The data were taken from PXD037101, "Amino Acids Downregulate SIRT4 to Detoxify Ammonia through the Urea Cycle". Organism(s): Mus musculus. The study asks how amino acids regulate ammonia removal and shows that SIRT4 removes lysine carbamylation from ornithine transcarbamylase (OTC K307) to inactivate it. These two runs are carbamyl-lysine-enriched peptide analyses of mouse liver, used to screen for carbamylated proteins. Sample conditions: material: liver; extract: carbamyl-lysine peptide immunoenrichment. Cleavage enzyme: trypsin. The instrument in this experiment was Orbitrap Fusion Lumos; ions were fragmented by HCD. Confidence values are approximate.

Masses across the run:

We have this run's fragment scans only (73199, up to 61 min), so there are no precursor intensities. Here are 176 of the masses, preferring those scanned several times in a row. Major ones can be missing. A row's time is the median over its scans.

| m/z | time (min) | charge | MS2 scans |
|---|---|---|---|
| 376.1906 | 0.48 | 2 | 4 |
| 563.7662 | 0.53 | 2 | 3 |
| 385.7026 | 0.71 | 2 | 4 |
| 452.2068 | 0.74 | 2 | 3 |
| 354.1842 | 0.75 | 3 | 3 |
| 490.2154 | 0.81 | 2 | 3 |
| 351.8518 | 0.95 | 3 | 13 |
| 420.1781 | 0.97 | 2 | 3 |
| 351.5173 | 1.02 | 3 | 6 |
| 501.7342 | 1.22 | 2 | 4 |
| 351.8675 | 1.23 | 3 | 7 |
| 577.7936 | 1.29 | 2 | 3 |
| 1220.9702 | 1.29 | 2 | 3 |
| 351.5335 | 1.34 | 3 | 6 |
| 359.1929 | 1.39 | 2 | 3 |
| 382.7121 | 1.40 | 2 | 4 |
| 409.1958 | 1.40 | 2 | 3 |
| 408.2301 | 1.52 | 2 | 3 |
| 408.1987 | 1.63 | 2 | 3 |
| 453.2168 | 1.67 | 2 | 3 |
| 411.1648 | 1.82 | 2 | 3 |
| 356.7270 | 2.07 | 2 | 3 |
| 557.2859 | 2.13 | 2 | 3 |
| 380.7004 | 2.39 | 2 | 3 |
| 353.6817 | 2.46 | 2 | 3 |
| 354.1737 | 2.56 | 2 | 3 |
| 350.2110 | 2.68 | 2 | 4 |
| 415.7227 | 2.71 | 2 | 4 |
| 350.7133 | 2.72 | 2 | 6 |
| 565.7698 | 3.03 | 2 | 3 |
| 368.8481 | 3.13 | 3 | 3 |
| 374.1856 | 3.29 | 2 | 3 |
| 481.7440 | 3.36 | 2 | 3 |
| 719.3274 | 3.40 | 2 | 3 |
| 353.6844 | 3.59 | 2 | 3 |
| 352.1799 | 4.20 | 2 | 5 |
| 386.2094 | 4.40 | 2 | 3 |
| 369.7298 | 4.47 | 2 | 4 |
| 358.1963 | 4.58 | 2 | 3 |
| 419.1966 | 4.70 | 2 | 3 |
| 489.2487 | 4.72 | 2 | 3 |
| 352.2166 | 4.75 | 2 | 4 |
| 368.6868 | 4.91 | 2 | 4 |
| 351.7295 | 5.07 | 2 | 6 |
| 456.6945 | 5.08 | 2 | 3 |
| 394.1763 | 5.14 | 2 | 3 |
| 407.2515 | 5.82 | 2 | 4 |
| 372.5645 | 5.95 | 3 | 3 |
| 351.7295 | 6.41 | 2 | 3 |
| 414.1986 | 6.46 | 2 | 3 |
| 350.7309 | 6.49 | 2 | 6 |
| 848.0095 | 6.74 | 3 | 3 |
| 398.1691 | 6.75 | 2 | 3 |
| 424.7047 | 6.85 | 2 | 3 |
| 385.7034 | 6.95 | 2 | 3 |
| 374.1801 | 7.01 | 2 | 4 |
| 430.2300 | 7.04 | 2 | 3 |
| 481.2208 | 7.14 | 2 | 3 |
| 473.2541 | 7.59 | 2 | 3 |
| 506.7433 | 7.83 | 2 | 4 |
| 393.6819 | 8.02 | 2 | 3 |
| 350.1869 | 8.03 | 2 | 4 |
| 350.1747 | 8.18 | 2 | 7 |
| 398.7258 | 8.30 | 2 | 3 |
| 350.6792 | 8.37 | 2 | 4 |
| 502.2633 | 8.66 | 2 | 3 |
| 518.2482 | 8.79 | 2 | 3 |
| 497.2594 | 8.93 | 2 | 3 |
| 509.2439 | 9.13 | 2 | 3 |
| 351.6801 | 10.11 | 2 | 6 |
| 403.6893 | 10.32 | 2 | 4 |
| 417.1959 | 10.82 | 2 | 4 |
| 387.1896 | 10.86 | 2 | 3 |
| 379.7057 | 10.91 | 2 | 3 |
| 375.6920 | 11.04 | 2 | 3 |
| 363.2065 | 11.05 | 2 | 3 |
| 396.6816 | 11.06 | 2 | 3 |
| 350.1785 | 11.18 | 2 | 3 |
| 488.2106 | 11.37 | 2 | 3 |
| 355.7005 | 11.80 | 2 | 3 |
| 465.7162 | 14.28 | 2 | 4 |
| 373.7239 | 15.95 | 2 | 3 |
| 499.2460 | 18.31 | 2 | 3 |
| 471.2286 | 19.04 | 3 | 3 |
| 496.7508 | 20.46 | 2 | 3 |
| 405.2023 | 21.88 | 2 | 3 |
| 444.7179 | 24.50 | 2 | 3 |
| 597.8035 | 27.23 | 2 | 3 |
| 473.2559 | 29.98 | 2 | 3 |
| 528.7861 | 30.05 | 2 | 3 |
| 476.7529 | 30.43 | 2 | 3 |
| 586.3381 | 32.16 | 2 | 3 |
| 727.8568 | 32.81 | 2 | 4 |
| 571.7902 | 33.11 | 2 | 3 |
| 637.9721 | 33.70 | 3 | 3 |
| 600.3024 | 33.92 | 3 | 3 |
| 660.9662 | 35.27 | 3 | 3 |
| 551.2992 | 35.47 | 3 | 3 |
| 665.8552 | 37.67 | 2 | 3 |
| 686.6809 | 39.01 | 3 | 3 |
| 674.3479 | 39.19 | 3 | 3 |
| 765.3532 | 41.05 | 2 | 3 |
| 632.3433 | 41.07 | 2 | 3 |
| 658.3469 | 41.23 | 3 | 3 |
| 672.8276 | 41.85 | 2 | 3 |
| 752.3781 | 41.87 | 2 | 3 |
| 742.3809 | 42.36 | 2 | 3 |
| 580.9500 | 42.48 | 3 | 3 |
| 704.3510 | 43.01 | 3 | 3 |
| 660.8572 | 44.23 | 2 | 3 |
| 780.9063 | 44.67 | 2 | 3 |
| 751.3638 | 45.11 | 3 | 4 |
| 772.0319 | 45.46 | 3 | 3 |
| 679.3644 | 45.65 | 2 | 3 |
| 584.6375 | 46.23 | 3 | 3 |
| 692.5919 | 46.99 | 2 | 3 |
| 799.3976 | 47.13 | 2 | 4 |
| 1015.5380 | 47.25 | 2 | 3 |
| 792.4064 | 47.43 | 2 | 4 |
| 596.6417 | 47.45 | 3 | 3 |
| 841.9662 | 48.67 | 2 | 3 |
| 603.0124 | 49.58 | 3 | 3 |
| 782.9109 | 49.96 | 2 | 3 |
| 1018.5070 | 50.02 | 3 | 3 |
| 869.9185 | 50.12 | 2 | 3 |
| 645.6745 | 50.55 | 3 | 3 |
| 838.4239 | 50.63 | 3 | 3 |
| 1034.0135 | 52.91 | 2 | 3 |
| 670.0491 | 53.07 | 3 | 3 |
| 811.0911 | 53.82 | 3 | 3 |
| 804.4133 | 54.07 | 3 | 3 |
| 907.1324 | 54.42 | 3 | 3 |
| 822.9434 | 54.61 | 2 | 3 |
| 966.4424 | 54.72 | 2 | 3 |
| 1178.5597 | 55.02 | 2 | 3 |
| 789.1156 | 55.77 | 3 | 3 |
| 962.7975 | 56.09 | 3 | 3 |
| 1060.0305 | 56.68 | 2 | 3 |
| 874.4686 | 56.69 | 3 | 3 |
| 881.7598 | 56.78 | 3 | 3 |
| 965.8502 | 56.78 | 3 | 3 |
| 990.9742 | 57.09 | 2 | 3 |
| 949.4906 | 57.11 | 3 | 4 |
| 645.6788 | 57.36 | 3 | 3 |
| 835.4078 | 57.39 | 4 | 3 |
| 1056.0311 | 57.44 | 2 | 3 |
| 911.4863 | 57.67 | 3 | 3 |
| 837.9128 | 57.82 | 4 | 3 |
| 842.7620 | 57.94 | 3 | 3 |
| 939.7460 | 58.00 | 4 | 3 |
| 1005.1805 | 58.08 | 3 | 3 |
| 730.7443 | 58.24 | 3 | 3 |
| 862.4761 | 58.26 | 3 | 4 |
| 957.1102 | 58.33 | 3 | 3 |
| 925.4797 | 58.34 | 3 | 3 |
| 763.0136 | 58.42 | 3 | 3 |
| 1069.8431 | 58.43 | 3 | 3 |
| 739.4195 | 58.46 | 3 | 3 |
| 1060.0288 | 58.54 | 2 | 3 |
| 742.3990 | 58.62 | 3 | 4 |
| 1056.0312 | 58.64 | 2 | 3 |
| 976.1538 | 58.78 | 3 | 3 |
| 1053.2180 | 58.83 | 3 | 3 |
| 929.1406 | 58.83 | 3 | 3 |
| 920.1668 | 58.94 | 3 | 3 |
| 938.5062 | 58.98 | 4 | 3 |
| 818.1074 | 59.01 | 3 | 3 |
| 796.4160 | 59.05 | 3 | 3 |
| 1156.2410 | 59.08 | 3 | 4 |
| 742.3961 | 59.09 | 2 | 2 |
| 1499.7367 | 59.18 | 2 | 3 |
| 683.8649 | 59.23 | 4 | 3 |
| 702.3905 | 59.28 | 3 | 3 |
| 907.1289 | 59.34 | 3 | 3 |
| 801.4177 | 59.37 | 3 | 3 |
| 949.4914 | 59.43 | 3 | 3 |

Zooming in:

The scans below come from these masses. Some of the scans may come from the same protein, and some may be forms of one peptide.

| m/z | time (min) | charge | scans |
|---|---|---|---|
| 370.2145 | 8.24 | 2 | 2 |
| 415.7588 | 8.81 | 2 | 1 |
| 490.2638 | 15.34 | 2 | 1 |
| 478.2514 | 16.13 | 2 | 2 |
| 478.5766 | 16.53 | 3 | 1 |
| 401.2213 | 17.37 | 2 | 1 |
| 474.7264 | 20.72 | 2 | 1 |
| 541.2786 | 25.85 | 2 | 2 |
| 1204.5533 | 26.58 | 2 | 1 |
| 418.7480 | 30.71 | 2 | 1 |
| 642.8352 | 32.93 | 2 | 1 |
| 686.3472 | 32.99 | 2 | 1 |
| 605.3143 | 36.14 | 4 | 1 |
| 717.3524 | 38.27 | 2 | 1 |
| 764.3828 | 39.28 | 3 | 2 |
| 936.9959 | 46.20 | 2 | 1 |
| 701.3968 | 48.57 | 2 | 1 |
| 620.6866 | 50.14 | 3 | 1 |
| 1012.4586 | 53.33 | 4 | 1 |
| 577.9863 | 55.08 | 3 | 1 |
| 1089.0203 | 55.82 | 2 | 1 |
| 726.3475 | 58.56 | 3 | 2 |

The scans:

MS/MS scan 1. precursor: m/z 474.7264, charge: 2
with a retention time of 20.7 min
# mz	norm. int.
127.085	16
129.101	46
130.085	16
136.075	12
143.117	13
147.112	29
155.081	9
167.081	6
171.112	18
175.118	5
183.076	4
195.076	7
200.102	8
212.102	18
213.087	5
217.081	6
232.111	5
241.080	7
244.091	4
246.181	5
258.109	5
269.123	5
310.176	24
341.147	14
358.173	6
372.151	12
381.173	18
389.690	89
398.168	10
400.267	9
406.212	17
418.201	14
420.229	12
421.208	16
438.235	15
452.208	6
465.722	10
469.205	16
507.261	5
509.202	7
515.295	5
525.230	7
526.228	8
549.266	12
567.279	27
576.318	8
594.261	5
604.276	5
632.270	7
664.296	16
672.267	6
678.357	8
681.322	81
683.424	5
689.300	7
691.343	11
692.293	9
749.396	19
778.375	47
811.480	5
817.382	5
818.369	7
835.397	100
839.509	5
Match: QEDGIC[+57.0215]VK (probable, 90%)
Interpreted peaks:
m/z 129.10: y1-H2O
m/z 130.09: y1-NH3
m/z 147.11: y1
m/z 241.08: b2-NH3
m/z 246.18: y2
m/z 258.11: b2
m/z 406.21: y3
m/z 465.72: precursor-H2O^2
m/z 525.23: b5-H2O
m/z 576.32: y5
m/z 691.34: y6
Another precursor seems to contribute: LGPNEQYK (2+), giving b2 171.11, y2 310.18, y3 438.24, y4 567.28, y5 681.32, y6 778.38, y7 835.40

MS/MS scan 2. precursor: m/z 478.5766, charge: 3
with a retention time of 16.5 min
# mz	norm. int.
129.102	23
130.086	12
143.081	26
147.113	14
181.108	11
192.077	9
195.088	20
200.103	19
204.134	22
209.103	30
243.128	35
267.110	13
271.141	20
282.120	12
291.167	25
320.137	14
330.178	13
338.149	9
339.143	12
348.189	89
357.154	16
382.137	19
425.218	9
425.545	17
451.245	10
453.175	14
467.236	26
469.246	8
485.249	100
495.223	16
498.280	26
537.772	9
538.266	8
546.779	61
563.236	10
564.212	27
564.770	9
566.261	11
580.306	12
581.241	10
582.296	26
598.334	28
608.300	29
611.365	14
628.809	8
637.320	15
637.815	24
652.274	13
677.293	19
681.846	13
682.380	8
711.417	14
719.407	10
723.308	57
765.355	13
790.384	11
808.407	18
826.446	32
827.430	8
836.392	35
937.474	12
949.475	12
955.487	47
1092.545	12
Match: AAQAHEDIIHGSGK (confident, 99%)
Interpreted peaks:
m/z 129.10: y1-H2O
m/z 130.09: y1-NH3
m/z 143.08: b2
m/z 147.11: y1
m/z 181.11: AH-CO internal
m/z 195.09: HG internal
m/z 200.10: AQ internal
m/z 204.13: y2
m/z 209.10: AH internal
m/z 243.13: y5^2
m/z 267.11: HE internal
m/z 271.14: b3
m/z 282.12: HGS internal
m/z 291.17: y3
m/z 320.14: AHE-H2O internal
m/z 330.18: y4-H2O
m/z 338.15: AHE internal
m/z 339.14: HGSG internal
m/z 348.19: y4
m/z 382.14: HED internal
m/z 453.18: AHED internal
m/z 467.24: y5-H2O
m/z 469.25: y9-H2O^2
m/z 485.25: y5
m/z 495.22: HEDI internal
m/z 537.77: y10-H2O^2
m/z 538.27: y10-NH3^2
m/z 546.78: y10^2
m/z 582.30: y11^2
m/z 598.33: y6
m/z 637.32: y12-H2O^2
m/z 637.82: y12-NH3^2
m/z 681.85: y13^2
m/z 711.42: y7
m/z 723.31: b7
m/z 826.45: y8
m/z 836.39: b8
m/z 937.47: y9-H2O
m/z 949.48: b9
m/z 955.49: y9
m/z 1092.55: y10

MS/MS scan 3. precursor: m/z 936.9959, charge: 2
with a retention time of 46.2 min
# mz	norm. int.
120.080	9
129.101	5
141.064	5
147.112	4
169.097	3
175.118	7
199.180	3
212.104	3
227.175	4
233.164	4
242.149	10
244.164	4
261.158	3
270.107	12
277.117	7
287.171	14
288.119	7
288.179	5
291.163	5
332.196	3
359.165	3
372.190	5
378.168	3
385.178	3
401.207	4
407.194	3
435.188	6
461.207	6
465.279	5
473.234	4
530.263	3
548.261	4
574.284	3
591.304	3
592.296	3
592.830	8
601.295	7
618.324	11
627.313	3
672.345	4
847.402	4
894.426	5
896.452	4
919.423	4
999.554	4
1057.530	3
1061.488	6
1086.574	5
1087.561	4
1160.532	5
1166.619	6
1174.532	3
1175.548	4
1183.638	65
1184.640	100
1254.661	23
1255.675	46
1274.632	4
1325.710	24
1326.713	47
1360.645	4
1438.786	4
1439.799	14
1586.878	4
Match: GTEFLAAPSSYYK[+57.0215]LLR (likely, 70%); alternatively anything else (unlikely, 30%)
Interpreted peaks:
m/z 120.08: immonium F
m/z 141.06: b2-H2O
m/z 175.12: y1
m/z 270.11: b3-H2O
m/z 288.12: b3
m/z 332.20: FLA internal
m/z 435.19: b4
m/z 530.26: b5-H2O
m/z 548.26: b5
m/z 601.30: b6-H2O
m/z 672.35: b7-H2O
m/z 999.55: y7
m/z 1086.57: y8
m/z 1166.62: y9-NH3
m/z 1183.64: y9
m/z 1254.66: y10
m/z 1325.71: y11
m/z 1438.79: y12

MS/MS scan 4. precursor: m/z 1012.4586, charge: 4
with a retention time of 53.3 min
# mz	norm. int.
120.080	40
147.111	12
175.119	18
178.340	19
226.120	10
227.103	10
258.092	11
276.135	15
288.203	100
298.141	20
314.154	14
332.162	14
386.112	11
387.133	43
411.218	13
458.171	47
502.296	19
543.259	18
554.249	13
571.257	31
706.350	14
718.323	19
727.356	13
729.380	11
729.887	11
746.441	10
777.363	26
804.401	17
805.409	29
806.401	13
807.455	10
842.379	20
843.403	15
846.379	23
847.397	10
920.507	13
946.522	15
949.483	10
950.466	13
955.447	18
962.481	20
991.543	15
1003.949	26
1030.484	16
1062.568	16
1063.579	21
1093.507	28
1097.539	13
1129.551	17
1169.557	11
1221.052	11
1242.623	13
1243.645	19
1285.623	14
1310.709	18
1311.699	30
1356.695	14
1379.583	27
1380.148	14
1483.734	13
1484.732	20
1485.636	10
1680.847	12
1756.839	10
Match: C[+57.0215]PEALFQPSFLGMESC[+57.0215]GIHETTFNSIMK[+57.0215]C[+57.0215]DVDIR (possible, 40%); alternatively anything else (possible, 60%)
Interpreted peaks:
m/z 120.08: immonium F
m/z 175.12: y1
m/z 258.09: b2
m/z 288.20: y2
m/z 298.14: PEA internal
m/z 332.16: PSF internal
m/z 387.13: b3
m/z 458.17: b4
m/z 502.30: y4
m/z 543.26: a5
m/z 571.26: b5
m/z 718.32: b6
m/z 777.36: y6
m/z 846.38: b7
m/z 962.48: y7
m/z 1030.48: b9
m/z 1093.51: y8
m/z 1756.84: y14

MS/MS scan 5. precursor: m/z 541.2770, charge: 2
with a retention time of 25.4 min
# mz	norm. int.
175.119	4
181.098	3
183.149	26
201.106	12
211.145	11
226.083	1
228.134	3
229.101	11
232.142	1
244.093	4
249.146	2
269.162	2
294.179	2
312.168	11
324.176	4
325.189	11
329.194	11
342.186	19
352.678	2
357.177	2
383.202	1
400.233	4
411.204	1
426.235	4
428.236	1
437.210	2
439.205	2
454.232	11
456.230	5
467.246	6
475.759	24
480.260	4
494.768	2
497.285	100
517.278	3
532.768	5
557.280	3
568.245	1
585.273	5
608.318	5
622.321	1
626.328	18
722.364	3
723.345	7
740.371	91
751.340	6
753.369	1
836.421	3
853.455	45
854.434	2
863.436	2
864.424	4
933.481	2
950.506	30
Match: MPINEPAPGR (confident, 99%)
Interpreted peaks:
m/z 175.12: y1
m/z 183.15: PI-CO internal
m/z 201.11: a2
m/z 211.15: PI internal
m/z 226.08: NE-H2O internal
m/z 228.13: IN internal
m/z 229.10: b2
m/z 232.14: y2
m/z 244.09: NE internal
m/z 249.15: y5^2
m/z 312.17: y3-NH3
m/z 324.18: b3-H2O
m/z 325.19: PIN internal
m/z 329.19: y3
m/z 342.19: b3
m/z 357.18: INE internal
m/z 383.20: y4-NH3
m/z 400.23: y4
m/z 428.24: a4
m/z 439.21: b4-NH3
m/z 454.23: PINE internal
m/z 456.23: b4
m/z 467.25: y9-NH3^2
m/z 475.76: y9^2
m/z 480.26: y5-NH3
m/z 497.29: y5
m/z 532.77: precursor-NH3^2
m/z 557.28: a5
m/z 568.25: b5-NH3
m/z 585.27: b5
m/z 608.32: y6-H2O
m/z 622.32: PINEPA internal
m/z 626.33: y6
m/z 722.36: y7-H2O
m/z 723.35: y7-NH3
m/z 740.37: y7
m/z 753.37: b7
m/z 836.42: y8-NH3
m/z 853.46: y8
m/z 933.48: y9-NH3
m/z 950.51: y9

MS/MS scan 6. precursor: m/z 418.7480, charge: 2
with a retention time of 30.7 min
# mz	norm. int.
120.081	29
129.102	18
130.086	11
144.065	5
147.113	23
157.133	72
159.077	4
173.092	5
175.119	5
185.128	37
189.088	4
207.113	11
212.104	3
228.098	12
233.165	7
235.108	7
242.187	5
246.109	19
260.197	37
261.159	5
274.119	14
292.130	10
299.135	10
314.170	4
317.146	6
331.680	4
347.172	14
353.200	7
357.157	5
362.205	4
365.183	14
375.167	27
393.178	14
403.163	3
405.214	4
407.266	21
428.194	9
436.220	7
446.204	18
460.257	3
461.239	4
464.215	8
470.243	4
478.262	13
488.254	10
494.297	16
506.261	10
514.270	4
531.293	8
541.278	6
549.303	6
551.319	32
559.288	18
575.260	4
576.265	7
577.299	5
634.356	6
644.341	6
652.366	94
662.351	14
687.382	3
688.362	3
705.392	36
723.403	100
Match: IATGSFLK (confident, 99%)
Interpreted peaks:
m/z 120.08: immonium F
m/z 129.10: y1-H2O
m/z 130.09: y1-NH3
m/z 147.11: y1
m/z 157.13: a2
m/z 159.08: TG internal
m/z 173.09: AT internal
m/z 185.13: b2
m/z 207.11: SF-CO internal
m/z 228.10: TGS-H2O internal
m/z 233.17: FL-CO internal
m/z 235.11: SF internal
m/z 242.19: y2-H2O
m/z 246.11: TGS internal
m/z 260.20: y2
m/z 261.16: FL internal
m/z 274.12: GSF-H2O internal
m/z 292.13: GSF internal
m/z 317.15: ATGS internal
m/z 353.20: y7-H2O^2
m/z 362.21: y7^2
m/z 393.18: TGSF internal
m/z 405.21: GSFL internal
m/z 407.27: y3
m/z 494.30: y4
m/z 549.30: a6
m/z 551.32: y5
m/z 559.29: b6-H2O
m/z 577.30: b6
m/z 634.36: y6-H2O
m/z 652.37: y6
m/z 705.39: y7-H2O
m/z 723.40: y7

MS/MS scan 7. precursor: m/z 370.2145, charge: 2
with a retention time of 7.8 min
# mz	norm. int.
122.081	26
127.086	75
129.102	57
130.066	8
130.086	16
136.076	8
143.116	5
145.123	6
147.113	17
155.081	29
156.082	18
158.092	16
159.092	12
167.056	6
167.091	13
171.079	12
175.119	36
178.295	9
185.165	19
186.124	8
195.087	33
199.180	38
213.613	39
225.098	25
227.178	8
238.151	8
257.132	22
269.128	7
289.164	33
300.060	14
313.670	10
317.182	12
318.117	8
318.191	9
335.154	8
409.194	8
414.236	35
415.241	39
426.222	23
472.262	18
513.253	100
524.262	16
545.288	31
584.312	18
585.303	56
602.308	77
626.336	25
Match: LLSHGGR (probable, 95%)
Interpreted peaks:
m/z 158.09: y1-NH3
m/z 175.12: y1
m/z 199.18: a2
m/z 213.61: y4^2
m/z 227.18: b2
m/z 257.13: y5^2
m/z 289.16: y3
m/z 313.67: y6^2
m/z 409.19: y4-NH3
m/z 426.22: y4
m/z 513.25: y5
m/z 626.34: y6

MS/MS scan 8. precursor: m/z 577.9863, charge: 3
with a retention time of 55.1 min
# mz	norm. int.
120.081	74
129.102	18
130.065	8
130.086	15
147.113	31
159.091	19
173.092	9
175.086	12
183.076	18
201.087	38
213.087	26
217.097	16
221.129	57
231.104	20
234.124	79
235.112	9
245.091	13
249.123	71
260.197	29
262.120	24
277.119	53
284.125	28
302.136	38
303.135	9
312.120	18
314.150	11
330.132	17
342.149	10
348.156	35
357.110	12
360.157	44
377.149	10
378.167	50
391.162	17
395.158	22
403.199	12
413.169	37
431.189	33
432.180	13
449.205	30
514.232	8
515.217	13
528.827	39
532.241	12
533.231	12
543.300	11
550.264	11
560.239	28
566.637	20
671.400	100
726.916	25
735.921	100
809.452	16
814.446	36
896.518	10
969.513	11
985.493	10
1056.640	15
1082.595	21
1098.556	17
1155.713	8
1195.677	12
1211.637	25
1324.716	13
Match: NFEWVADRVELLLK (confident, 99%)
Interpreted peaks:
m/z 120.08: immonium F
m/z 129.10: y1-H2O
m/z 130.09: y1-NH3
m/z 147.11: y1
m/z 159.09: immonium W
m/z 234.12: a2
m/z 245.09: b2-NH3
m/z 260.20: y2
m/z 262.12: b2
m/z 391.16: b3
m/z 528.83: y9^2
m/z 671.40: y11^2
m/z 726.92: y12-H2O^2
m/z 735.92: y12^2
m/z 809.45: y13^2
m/z 1056.64: y9
m/z 1155.71: y10

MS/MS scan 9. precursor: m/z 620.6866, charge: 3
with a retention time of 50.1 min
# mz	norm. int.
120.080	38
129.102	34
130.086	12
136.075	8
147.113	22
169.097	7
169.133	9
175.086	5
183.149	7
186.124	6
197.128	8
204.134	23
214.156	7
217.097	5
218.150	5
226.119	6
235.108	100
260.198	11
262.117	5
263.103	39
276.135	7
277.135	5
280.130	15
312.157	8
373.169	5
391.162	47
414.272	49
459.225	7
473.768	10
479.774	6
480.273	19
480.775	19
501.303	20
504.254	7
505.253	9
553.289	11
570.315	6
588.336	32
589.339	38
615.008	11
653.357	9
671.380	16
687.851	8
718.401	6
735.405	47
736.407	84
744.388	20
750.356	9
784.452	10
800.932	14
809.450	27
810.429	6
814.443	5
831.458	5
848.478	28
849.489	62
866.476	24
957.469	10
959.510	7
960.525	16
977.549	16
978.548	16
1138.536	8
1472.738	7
Compared with scan 8, the neutral mass is about 128.10 Da heavier. Recurring here: that scan's y1, y2 and y13^2.
Match: KNFEWVADRVELLLK (probable, 90%)
Interpreted peaks:
m/z 120.08: immonium F
m/z 129.10: y1-H2O
m/z 130.09: y1-NH3
m/z 147.11: y1
m/z 226.12: b2-NH3
m/z 260.20: y2
m/z 615.01: precursor-NH3^3
m/z 687.85: b11^2
m/z 744.39: b12^2
m/z 800.93: b13^2
m/z 809.45: y13^2
m/z 848.48: b14-H2O^2
m/z 866.48: y14^2
Another precursor seems to contribute: DFQLFSSPLGK (2+), giving y2 204.13, b2 263.10, b3 391.16, y4 414.27, y5 501.30, y6 588.34, y7 735.41

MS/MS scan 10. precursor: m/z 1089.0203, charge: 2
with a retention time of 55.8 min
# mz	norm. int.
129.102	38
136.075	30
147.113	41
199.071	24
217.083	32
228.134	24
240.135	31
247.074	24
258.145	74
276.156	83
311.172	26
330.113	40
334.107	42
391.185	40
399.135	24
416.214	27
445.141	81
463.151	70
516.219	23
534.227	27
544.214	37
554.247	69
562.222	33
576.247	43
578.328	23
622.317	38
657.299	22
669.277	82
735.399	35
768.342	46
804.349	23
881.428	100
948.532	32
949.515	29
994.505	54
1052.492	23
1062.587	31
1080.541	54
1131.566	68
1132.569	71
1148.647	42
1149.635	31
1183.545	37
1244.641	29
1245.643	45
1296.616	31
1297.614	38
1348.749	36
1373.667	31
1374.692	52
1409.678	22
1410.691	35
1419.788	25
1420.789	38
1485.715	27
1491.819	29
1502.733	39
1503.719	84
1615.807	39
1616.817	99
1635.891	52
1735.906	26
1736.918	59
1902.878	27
Match: ESMDVLEELHILVDYDEK (confident, 99%)
Interpreted peaks:
m/z 129.10: y1-H2O
m/z 136.08: immonium Y
m/z 147.11: y1
m/z 199.07: b2-H2O
m/z 217.08: b2
m/z 247.07: MD internal
m/z 258.15: y2-H2O
m/z 276.16: y2
m/z 330.11: b3-H2O
m/z 334.11: SMD internal
m/z 391.19: y3
m/z 445.14: b4-H2O
m/z 463.15: b4
m/z 534.23: a5
m/z 544.21: b5-H2O
m/z 554.25: y4
m/z 562.22: b5
m/z 657.30: b6-H2O
m/z 669.28: y5
m/z 768.34: y6
m/z 804.35: b7
m/z 881.43: y7
m/z 994.51: y8
m/z 1131.57: y9
m/z 1132.57: y9 13C
m/z 1183.55: b10
m/z 1244.64: y10
m/z 1245.64: y10 13C
m/z 1296.62: b11
m/z 1297.61: b11 13C
m/z 1409.68: b12
m/z 1410.69: b12 13C
m/z 1485.72: y12-NH3
m/z 1502.73: y12
m/z 1615.81: y13

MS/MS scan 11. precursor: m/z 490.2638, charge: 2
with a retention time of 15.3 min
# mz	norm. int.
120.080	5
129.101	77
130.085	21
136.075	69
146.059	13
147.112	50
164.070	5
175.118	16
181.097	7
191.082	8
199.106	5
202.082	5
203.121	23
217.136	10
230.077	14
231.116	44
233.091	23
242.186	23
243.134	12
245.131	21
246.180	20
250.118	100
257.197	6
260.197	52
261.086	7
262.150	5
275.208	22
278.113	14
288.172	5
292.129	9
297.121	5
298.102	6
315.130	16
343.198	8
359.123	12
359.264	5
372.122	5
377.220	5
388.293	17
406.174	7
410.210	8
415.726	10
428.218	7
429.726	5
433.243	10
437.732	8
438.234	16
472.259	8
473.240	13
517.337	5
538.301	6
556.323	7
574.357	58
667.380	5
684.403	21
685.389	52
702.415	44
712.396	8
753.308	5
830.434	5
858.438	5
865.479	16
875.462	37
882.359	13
Match: NYQGELKK (confident, 99%)
Interpreted peaks:
m/z 129.10: y1-H2O
m/z 130.09: y1-NH3
m/z 136.08: immonium Y
m/z 147.11: y1
m/z 242.19: LK internal
m/z 243.13: EL internal
m/z 250.12: a2
m/z 257.20: y2-H2O
m/z 261.09: b2-NH3
m/z 275.21: y2
m/z 278.11: b2
m/z 292.13: YQ internal
m/z 297.12: QGE-H2O internal
m/z 315.13: QGE internal
m/z 343.20: y6-NH3^2
m/z 388.29: y3
m/z 406.17: b3
m/z 428.22: QGEL internal
m/z 433.24: y7^2
m/z 517.34: y4
m/z 574.36: y5
m/z 684.40: y6-H2O
m/z 685.39: y6-NH3
m/z 702.42: y6
m/z 865.48: y7

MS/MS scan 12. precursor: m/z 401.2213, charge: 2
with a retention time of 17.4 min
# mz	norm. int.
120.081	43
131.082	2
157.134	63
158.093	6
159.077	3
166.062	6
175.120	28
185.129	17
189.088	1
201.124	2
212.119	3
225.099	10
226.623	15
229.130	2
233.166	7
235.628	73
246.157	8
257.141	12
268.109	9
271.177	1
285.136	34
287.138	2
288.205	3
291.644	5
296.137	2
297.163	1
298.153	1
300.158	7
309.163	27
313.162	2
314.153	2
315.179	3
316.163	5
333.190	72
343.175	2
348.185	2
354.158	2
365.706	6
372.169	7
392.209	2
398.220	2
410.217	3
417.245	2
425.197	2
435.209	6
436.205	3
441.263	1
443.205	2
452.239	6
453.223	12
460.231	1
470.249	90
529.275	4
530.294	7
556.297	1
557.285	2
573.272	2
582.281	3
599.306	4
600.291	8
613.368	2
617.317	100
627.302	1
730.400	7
Match: ALFHSAR (confident, 99%)
Interpreted peaks:
m/z 120.08: immonium F
m/z 131.08: SA-CO internal
m/z 157.13: a2
m/z 158.09: y1-NH3
m/z 159.08: SA internal
m/z 175.12: y1
m/z 185.13: b2
m/z 225.10: HS internal
m/z 226.62: y4-H2O^2
m/z 229.13: y2-NH3
m/z 235.63: y4^2
m/z 246.16: y2
m/z 257.14: FH-CO internal
m/z 285.14: FH internal
m/z 296.14: HSA internal
m/z 300.16: y5-H2O^2
m/z 309.16: y5^2
m/z 315.18: y3-H2O
m/z 316.16: y3-NH3
m/z 333.19: y3
m/z 354.16: FHS-H2O internal
m/z 365.71: y6^2
m/z 372.17: FHS internal
m/z 398.22: LFH internal
m/z 443.21: FHSA internal
m/z 452.24: y4-H2O
m/z 453.22: y4-NH3
m/z 470.25: y4
m/z 599.31: y5-H2O
m/z 600.29: y5-NH3
m/z 617.32: y5
m/z 730.40: y6

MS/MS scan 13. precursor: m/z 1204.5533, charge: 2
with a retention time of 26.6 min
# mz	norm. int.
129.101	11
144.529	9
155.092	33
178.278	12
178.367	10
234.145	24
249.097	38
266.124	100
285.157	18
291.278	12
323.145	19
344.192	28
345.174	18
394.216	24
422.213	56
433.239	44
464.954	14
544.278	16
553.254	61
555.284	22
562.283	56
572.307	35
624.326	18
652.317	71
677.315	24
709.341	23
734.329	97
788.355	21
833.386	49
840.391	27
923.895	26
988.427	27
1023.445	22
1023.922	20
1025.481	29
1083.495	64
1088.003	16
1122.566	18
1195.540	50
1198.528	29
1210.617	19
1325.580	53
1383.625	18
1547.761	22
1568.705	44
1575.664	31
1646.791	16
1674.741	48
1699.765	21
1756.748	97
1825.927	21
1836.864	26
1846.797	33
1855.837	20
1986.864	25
Match: HQGVMVGMGQK[+57.0215]DSYVGDEAQSK (probable, 90%)
Interpreted peaks:
m/z 129.10: y1-H2O
m/z 234.15: y2
m/z 249.10: b2-NH3
m/z 266.12: b2
m/z 285.16: QGV internal
m/z 323.15: b3
m/z 344.19: y3-H2O
m/z 345.17: y3-NH3
m/z 394.22: a4
m/z 422.21: b4
m/z 433.24: y4
m/z 544.28: y5-H2O
m/z 553.25: b5
m/z 562.28: y5
m/z 624.33: a6
m/z 652.32: b6
m/z 677.32: y6
m/z 709.34: b7
m/z 734.33: y7
m/z 788.36: b14^2
m/z 833.39: y8
m/z 840.39: b8
m/z 988.43: b18^2
m/z 1025.48: b10
m/z 1083.50: y10
m/z 1088.00: b20^2
m/z 1195.54: precursor-H2O^2
m/z 1198.53: y11
m/z 1383.63: y12
m/z 1568.71: y14
m/z 1674.74: b15
m/z 1699.77: y15
m/z 1756.75: y16
m/z 1846.80: b17
m/z 1855.84: y17
m/z 1986.86: y18

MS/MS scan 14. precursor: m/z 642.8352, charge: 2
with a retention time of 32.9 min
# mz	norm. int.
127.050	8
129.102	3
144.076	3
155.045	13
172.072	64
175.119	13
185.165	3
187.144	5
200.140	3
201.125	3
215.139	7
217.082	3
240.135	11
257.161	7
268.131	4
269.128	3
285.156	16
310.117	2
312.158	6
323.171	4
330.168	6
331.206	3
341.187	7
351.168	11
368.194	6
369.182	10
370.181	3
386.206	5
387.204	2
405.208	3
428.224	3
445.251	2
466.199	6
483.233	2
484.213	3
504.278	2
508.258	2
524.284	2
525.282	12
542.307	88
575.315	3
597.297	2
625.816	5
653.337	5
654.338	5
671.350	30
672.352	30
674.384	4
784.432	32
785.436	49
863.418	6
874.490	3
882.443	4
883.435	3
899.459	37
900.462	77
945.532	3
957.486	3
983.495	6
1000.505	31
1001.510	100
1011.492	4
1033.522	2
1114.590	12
Match: GNLTDLEPNGVR (probable, 90%)
Interpreted peaks:
m/z 144.08: a2
m/z 155.05: b2-NH3
m/z 172.07: b2
m/z 175.12: y1
m/z 187.14: LT-CO internal
m/z 215.14: LT internal
m/z 217.08: TD internal
m/z 257.16: a3
m/z 268.13: b3-NH3
m/z 285.16: b3
m/z 312.16: LTD-H2O internal
m/z 330.17: LTD internal
m/z 331.21: y3
m/z 368.19: b4-H2O
m/z 386.21: b4
m/z 428.22: y4-NH3
m/z 445.25: y4
m/z 525.28: y5-NH3
m/z 542.31: y5
m/z 653.34: y6-H2O
m/z 671.35: y6
m/z 784.43: y7
m/z 899.46: y8
m/z 1000.51: y9

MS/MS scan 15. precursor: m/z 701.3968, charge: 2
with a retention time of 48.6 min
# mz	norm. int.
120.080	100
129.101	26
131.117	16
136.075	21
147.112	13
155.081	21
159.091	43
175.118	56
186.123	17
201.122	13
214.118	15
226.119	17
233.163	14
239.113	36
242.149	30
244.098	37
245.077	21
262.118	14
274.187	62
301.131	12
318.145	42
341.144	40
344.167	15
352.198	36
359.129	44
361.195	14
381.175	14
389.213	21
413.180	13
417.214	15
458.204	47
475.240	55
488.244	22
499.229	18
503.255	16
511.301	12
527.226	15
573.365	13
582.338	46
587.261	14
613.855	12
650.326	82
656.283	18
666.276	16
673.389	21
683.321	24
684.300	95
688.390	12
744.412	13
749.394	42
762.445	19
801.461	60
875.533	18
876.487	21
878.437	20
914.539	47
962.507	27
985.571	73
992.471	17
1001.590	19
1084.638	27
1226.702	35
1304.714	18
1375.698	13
Match: PGYVAIQALLSNR (confident, 99%)
Interpreted peaks:
m/z 136.08: immonium Y
m/z 155.08: b2
m/z 175.12: y1
m/z 318.15: b3
m/z 389.21: a4
m/z 417.21: b4
m/z 488.24: b5
m/z 673.39: y6
m/z 801.46: y7
m/z 914.54: y8
m/z 985.57: y9
m/z 1084.64: y10
m/z 1304.71: y12

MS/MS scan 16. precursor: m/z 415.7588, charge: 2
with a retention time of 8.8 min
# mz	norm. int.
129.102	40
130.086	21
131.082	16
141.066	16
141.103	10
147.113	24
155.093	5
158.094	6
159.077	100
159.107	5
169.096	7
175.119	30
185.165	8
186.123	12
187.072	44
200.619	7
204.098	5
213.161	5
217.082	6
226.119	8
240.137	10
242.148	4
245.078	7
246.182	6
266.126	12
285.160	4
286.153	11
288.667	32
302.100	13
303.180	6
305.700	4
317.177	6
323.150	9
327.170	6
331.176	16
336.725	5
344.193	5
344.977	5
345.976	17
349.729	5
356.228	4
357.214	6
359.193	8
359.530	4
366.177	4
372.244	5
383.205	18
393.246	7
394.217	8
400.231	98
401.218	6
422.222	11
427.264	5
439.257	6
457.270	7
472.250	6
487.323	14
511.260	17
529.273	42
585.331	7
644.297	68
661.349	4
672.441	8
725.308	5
Match: SAK[+57.0215]IQVK (probable, 90%)
Interpreted peaks:
m/z 129.10: y1-H2O
m/z 130.09: y1-NH3
m/z 131.08: a2
m/z 141.07: b2-H2O
m/z 147.11: y1
m/z 159.08: b2
m/z 246.18: y2
m/z 327.17: b3-NH3
m/z 336.73: y5^2
m/z 344.19: b3
m/z 356.23: y3-H2O
m/z 357.21: y3-NH3
m/z 372.24: y6^2
m/z 427.26: K[+57.0215]IQ internal
m/z 457.27: b4
m/z 487.32: y4
m/z 585.33: b5
m/z 672.44: y5

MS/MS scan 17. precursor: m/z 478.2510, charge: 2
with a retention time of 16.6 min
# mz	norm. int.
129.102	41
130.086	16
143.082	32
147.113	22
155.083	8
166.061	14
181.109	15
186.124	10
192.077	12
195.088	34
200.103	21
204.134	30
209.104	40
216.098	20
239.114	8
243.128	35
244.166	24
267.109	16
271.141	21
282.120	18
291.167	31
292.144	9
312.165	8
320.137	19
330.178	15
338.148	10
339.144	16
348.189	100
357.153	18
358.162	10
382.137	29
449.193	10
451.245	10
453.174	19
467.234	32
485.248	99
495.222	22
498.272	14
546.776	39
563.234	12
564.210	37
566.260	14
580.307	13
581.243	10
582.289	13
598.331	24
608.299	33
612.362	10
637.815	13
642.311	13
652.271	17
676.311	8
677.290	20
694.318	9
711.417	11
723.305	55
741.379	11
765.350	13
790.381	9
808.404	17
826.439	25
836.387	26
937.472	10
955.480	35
Relative to scan 2, the neutral mass is about 478.22 Da lighter. Recurring here: that scan's y2, y3, y4, y5, y5^2, y6, y7 and y8. Moved by the same mass: that scan's b8 to 358.16 (b3 here).
Match: EDIIHGSGK (probable, 90%)
Interpreted peaks:
m/z 129.10: y1-H2O
m/z 130.09: y1-NH3
m/z 147.11: y1
m/z 186.12: y2-H2O
m/z 204.13: y2
m/z 243.13: y5^2
m/z 282.12: HGS internal
m/z 291.17: y3
m/z 330.18: y4-H2O
m/z 339.14: HGSG internal
m/z 348.19: y4
m/z 358.16: b3
m/z 467.23: y5-H2O
m/z 485.25: y5
m/z 580.31: a5
m/z 598.33: y6
m/z 608.30: b5
m/z 711.42: y7
m/z 826.44: y8
m/z 955.48: precursor

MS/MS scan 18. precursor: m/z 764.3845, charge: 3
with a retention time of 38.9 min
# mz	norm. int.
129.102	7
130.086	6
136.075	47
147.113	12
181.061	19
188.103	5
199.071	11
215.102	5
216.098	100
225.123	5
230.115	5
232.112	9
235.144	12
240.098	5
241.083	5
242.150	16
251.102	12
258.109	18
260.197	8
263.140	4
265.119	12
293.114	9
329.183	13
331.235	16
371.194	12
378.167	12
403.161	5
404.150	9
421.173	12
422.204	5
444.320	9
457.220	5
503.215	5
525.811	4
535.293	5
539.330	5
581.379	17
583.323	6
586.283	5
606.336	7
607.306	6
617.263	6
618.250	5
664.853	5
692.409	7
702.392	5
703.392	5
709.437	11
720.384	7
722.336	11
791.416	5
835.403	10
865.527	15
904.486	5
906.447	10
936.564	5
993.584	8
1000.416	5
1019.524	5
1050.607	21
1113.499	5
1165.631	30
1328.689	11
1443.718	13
Match: SQIQEYVDYN[+0.9840]GGAGVQHIALK (confident, 99%)
Interpreted peaks:
m/z 129.10: y1-H2O
m/z 130.09: y1-NH3
m/z 136.08: immonium Y
m/z 147.11: y1
m/z 188.10: a2
m/z 199.07: b2-NH3
m/z 215.10: VD internal
m/z 216.10: b2
m/z 230.12: QE-CO internal
m/z 235.14: YV-CO internal
m/z 240.10: QE-H2O internal
m/z 242.15: QI internal
m/z 258.11: QE internal
m/z 260.20: y2
m/z 263.14: YV internal
m/z 265.12: EY-CO internal
m/z 293.11: EY internal
m/z 329.18: b3
m/z 331.24: y3
m/z 371.19: IQE internal
m/z 378.17: YVD internal
m/z 403.16: QEY-H2O internal
m/z 421.17: QEY internal
m/z 444.32: y4
m/z 525.81: y11^2
m/z 581.38: y5
m/z 583.32: y12^2
m/z 586.28: b5
m/z 664.85: y13^2
m/z 692.41: y6-NH3
m/z 709.44: y6
m/z 865.53: y8
m/z 936.56: y9
m/z 993.58: y10
m/z 1050.61: y11
m/z 1165.63: y12
m/z 1328.69: y13
m/z 1443.72: y14

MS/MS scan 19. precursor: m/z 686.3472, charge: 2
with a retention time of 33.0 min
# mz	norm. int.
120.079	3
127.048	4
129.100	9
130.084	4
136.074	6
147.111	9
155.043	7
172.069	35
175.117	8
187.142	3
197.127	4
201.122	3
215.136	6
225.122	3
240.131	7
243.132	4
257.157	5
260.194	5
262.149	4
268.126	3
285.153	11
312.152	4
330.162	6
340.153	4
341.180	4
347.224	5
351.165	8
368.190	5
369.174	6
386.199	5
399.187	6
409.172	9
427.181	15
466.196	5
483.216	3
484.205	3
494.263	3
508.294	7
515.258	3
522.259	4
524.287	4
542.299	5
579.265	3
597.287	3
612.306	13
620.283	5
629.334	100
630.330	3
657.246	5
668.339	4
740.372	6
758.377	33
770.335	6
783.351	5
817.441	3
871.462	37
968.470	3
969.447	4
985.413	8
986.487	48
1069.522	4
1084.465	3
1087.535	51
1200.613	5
Compared with scan 14, this peptide measures about 87.02 Da heavier. The peaks in common include that scan's b2, b3 and b4. Shifted by that mass: scan 14's y1 to 262.15 (y2 here), y5 to 629.33 (y6 here), y6 to 758.38 (y7 here), y7 to 871.46 (y8 here), y8 to 986.49 (y9 here).
Match: GNLTDLEPNGVRS (confident, 99%)
Interpreted peaks:
m/z 155.04: b2-NH3
m/z 172.07: b2
m/z 187.14: LT-CO internal
m/z 197.13: LT-H2O internal
m/z 215.14: LT internal
m/z 225.12: LE-H2O internal
m/z 243.13: LE internal
m/z 257.16: a3
m/z 262.15: y2
m/z 268.13: b3-NH3
m/z 285.15: b3
m/z 312.15: LTD-H2O internal
m/z 330.16: LTD internal
m/z 368.19: b4-H2O
m/z 369.17: b4-NH3
m/z 386.20: b4
m/z 483.22: b5-H2O
m/z 484.21: b5-NH3
m/z 515.26: y5-NH3
m/z 524.29: PNGVR internal
m/z 597.29: b6-NH3
m/z 612.31: y6-NH3
m/z 629.33: y6
m/z 740.37: y7-H2O
m/z 758.38: y7
m/z 871.46: y8
m/z 968.47: y9-H2O
m/z 969.45: y9-NH3
m/z 986.49: y9
m/z 1069.52: y10-H2O
m/z 1087.54: y10
m/z 1200.61: y11

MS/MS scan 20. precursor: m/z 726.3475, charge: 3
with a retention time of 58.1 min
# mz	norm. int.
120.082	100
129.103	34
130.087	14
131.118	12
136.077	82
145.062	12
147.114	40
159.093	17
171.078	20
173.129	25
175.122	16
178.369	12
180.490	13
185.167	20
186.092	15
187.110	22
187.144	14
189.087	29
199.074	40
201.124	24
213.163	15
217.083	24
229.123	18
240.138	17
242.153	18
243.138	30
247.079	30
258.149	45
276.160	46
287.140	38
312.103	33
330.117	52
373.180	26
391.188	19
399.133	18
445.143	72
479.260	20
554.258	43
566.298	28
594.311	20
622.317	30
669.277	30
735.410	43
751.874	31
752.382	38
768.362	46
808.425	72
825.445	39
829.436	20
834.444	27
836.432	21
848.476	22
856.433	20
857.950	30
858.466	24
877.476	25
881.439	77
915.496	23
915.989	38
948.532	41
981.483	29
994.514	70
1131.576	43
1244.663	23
The same neutral mass as scan 10, in a different charge state, but 2 min later. Shared peaks include scan 10's y2, y3, y4, y5, y7, y8, y9 and y10.
Match: ESMDVLEELHILVDYDEK (confident, 99%)
Interpreted peaks:
m/z 129.10: y1-H2O
m/z 130.09: y1-NH3
m/z 136.08: immonium Y
m/z 147.11: y1
m/z 185.17: VL-CO internal
m/z 189.09: a2
m/z 199.07: b2-H2O
m/z 213.16: VL internal
m/z 217.08: b2
m/z 243.14: LE internal
m/z 247.08: MD internal
m/z 258.15: y2-H2O
m/z 276.16: y2
m/z 330.12: b3-H2O
m/z 373.18: y3-H2O
m/z 391.19: y3
m/z 445.14: b4-H2O
m/z 554.26: y4
m/z 566.30: y9^2
m/z 669.28: y5
m/z 751.87: y12^2
m/z 752.38: y12^2 13C
m/z 768.36: y6
m/z 808.43: y13^2
m/z 857.95: y14^2
m/z 881.44: y7
m/z 994.51: y8
m/z 1131.58: y9
m/z 1244.66: y10

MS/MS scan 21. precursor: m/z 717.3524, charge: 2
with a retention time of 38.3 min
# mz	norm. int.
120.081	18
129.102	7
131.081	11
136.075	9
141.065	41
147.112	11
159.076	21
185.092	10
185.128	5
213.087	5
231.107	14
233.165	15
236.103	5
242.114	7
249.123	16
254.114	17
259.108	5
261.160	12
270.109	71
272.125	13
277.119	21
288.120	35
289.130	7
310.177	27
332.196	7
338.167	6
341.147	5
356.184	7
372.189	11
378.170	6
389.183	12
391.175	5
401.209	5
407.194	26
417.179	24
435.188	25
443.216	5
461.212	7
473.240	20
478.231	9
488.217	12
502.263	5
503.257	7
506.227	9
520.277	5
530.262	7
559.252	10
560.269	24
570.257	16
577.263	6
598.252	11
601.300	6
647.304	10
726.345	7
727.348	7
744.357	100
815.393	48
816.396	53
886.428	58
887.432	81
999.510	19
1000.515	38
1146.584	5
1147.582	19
Match: GTEFLAAPSSYYK (confident, 99%)
Interpreted peaks:
m/z 120.08: immonium F
m/z 129.10: y1-H2O
m/z 131.08: a2
m/z 136.08: immonium Y
m/z 141.07: b2-H2O
m/z 147.11: y1
m/z 159.08: b2
m/z 185.09: PS internal
m/z 185.13: LA internal
m/z 233.17: FL-CO internal
m/z 249.12: EF-CO internal
m/z 254.11: PSS-H2O internal
m/z 259.11: EF-H2O internal
m/z 261.16: FL internal
m/z 270.11: b3-H2O
m/z 272.13: PSS internal
m/z 277.12: EF internal
m/z 288.12: b3
m/z 310.18: y2
m/z 332.20: FLA internal
m/z 407.19: a4
m/z 417.18: b4-H2O
m/z 435.19: b4
m/z 473.24: y3
m/z 530.26: b5-H2O
m/z 560.27: y4
m/z 598.25: PSSYY internal
m/z 601.30: b6-H2O
m/z 647.30: y5
m/z 726.35: y6-H2O
m/z 744.36: y6
m/z 815.39: y7
m/z 886.43: y8
m/z 999.51: y9
m/z 1146.58: y10

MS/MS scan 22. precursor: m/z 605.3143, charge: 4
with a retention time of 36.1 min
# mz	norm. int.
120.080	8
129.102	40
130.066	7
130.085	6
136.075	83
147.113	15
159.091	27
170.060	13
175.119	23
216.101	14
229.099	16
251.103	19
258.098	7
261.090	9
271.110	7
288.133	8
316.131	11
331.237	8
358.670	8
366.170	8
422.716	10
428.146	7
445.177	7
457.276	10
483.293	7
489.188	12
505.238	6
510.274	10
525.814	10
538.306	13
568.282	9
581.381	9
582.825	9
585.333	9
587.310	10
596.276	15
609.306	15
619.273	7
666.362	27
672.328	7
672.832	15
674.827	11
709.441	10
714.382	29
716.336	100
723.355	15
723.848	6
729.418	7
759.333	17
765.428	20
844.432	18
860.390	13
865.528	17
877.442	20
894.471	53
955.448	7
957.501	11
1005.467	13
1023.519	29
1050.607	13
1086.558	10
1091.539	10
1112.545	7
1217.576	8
Compared with scan 18, the neutral mass is about 127.10 Da heavier. Shared peaks include that scan's y1, y3, y5, y6, y8, y11 and y11^2.
Match: KSQIQEYVDYNGGAGVQHIALK (confident, 99%)
Interpreted peaks:
m/z 129.10: y1-H2O
m/z 130.09: y1-NH3
m/z 136.08: immonium Y
m/z 147.11: y1
m/z 331.24: y3
m/z 457.28: b4
m/z 525.81: y11^2
m/z 581.38: y5
m/z 582.83: y12^2
m/z 585.33: b5
m/z 709.44: y6
m/z 714.38: b6
m/z 844.43: y16-NH3^2
m/z 865.53: y8
m/z 877.44: b7
m/z 1050.61: y11
m/z 1091.54: b9

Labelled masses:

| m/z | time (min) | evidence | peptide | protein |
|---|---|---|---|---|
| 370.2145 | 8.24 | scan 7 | LLSHGGR | Cryz |
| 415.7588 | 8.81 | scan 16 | SAK[+57.0215]IQVK | Hpd |
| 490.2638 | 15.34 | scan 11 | NYQGELKK | Gfm1 |
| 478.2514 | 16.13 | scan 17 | EDIIHGSGK | Cryz |
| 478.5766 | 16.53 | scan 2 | AAQAHEDIIHGSGK | Cryz |
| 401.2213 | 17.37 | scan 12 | ALFHSAR | Cryz (or a close relative) |
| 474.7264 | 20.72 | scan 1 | QEDGIC[+57.0215]VK | Creld1 |
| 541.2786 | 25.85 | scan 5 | MPINEPAPGR | Hpd |
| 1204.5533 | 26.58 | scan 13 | HQGVMVGMGQK[+57.0215]DSYVGDEAQSK | Actg1 (or a close relative) |
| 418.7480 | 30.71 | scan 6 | IATGSFLK | Paics |
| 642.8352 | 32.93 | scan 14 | GNLTDLEPNGVR | Hpd |
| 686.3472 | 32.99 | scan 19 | GNLTDLEPNGVRS | Hpd |
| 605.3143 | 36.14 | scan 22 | KSQIQEYVDYNGGAGVQHIALK | Hpd |
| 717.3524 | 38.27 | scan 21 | GTEFLAAPSSYYK | Hpd |
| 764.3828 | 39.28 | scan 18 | SQIQEYVDYN[+0.9840]GGAGVQHIALK | Hpd |
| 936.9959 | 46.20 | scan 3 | GTEFLAAPSSYYK[+57.0215]LLR (uncertain) | Hpd, if the peptide is right |
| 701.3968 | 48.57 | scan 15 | PGYVAIQALLSNR | Fdxr |
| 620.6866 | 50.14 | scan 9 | KNFEWVADRVELLLK | Paics |
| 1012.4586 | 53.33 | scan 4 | C[+57.0215]PEALFQPSFLGMESC[+57.0215]GIHETTFNSIMK[+57.0215]C[+57.0215]DVDIR (only a guess) | Actg1 (or a close relative), if the peptide is right |
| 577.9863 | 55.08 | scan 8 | NFEWVADRVELLLK | Paics |
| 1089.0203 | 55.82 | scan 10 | ESMDVLEELHILVDYDEK | Hpd |
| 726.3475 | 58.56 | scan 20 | ESMDVLEELHILVDYDEK | Hpd |

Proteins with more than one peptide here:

- Scans 2, 7, 12 and 17: 4 peptides of Quinone oxidoreductase (Cryz, P47199). These scans cover residues 139-145, 238-244 and 310-323 of its 331 residues. 1 of the peptides could also come from a close relative.
- Scans 5, 10, 14, 16, 18, 19, 20, 21 and 22: 8 peptides of 4-hydroxyphenylpyruvate dioxygenase (Hpd, P49429). These scans cover residues 238-247, 249-270, 285-297, 305-329 and 379-391 of its 393 residues. Scan 3 may belong here too.
- Scans 6, 8 and 9: 3 peptides of Bifunctional phosphoribosylaminoimidazole carboxylase/phosphoribosylaminoimidazole succinocarboxamide synthetase (Paics, Q9DCL9). These scans cover residues 103-110 and 247-261 of its 425 residues.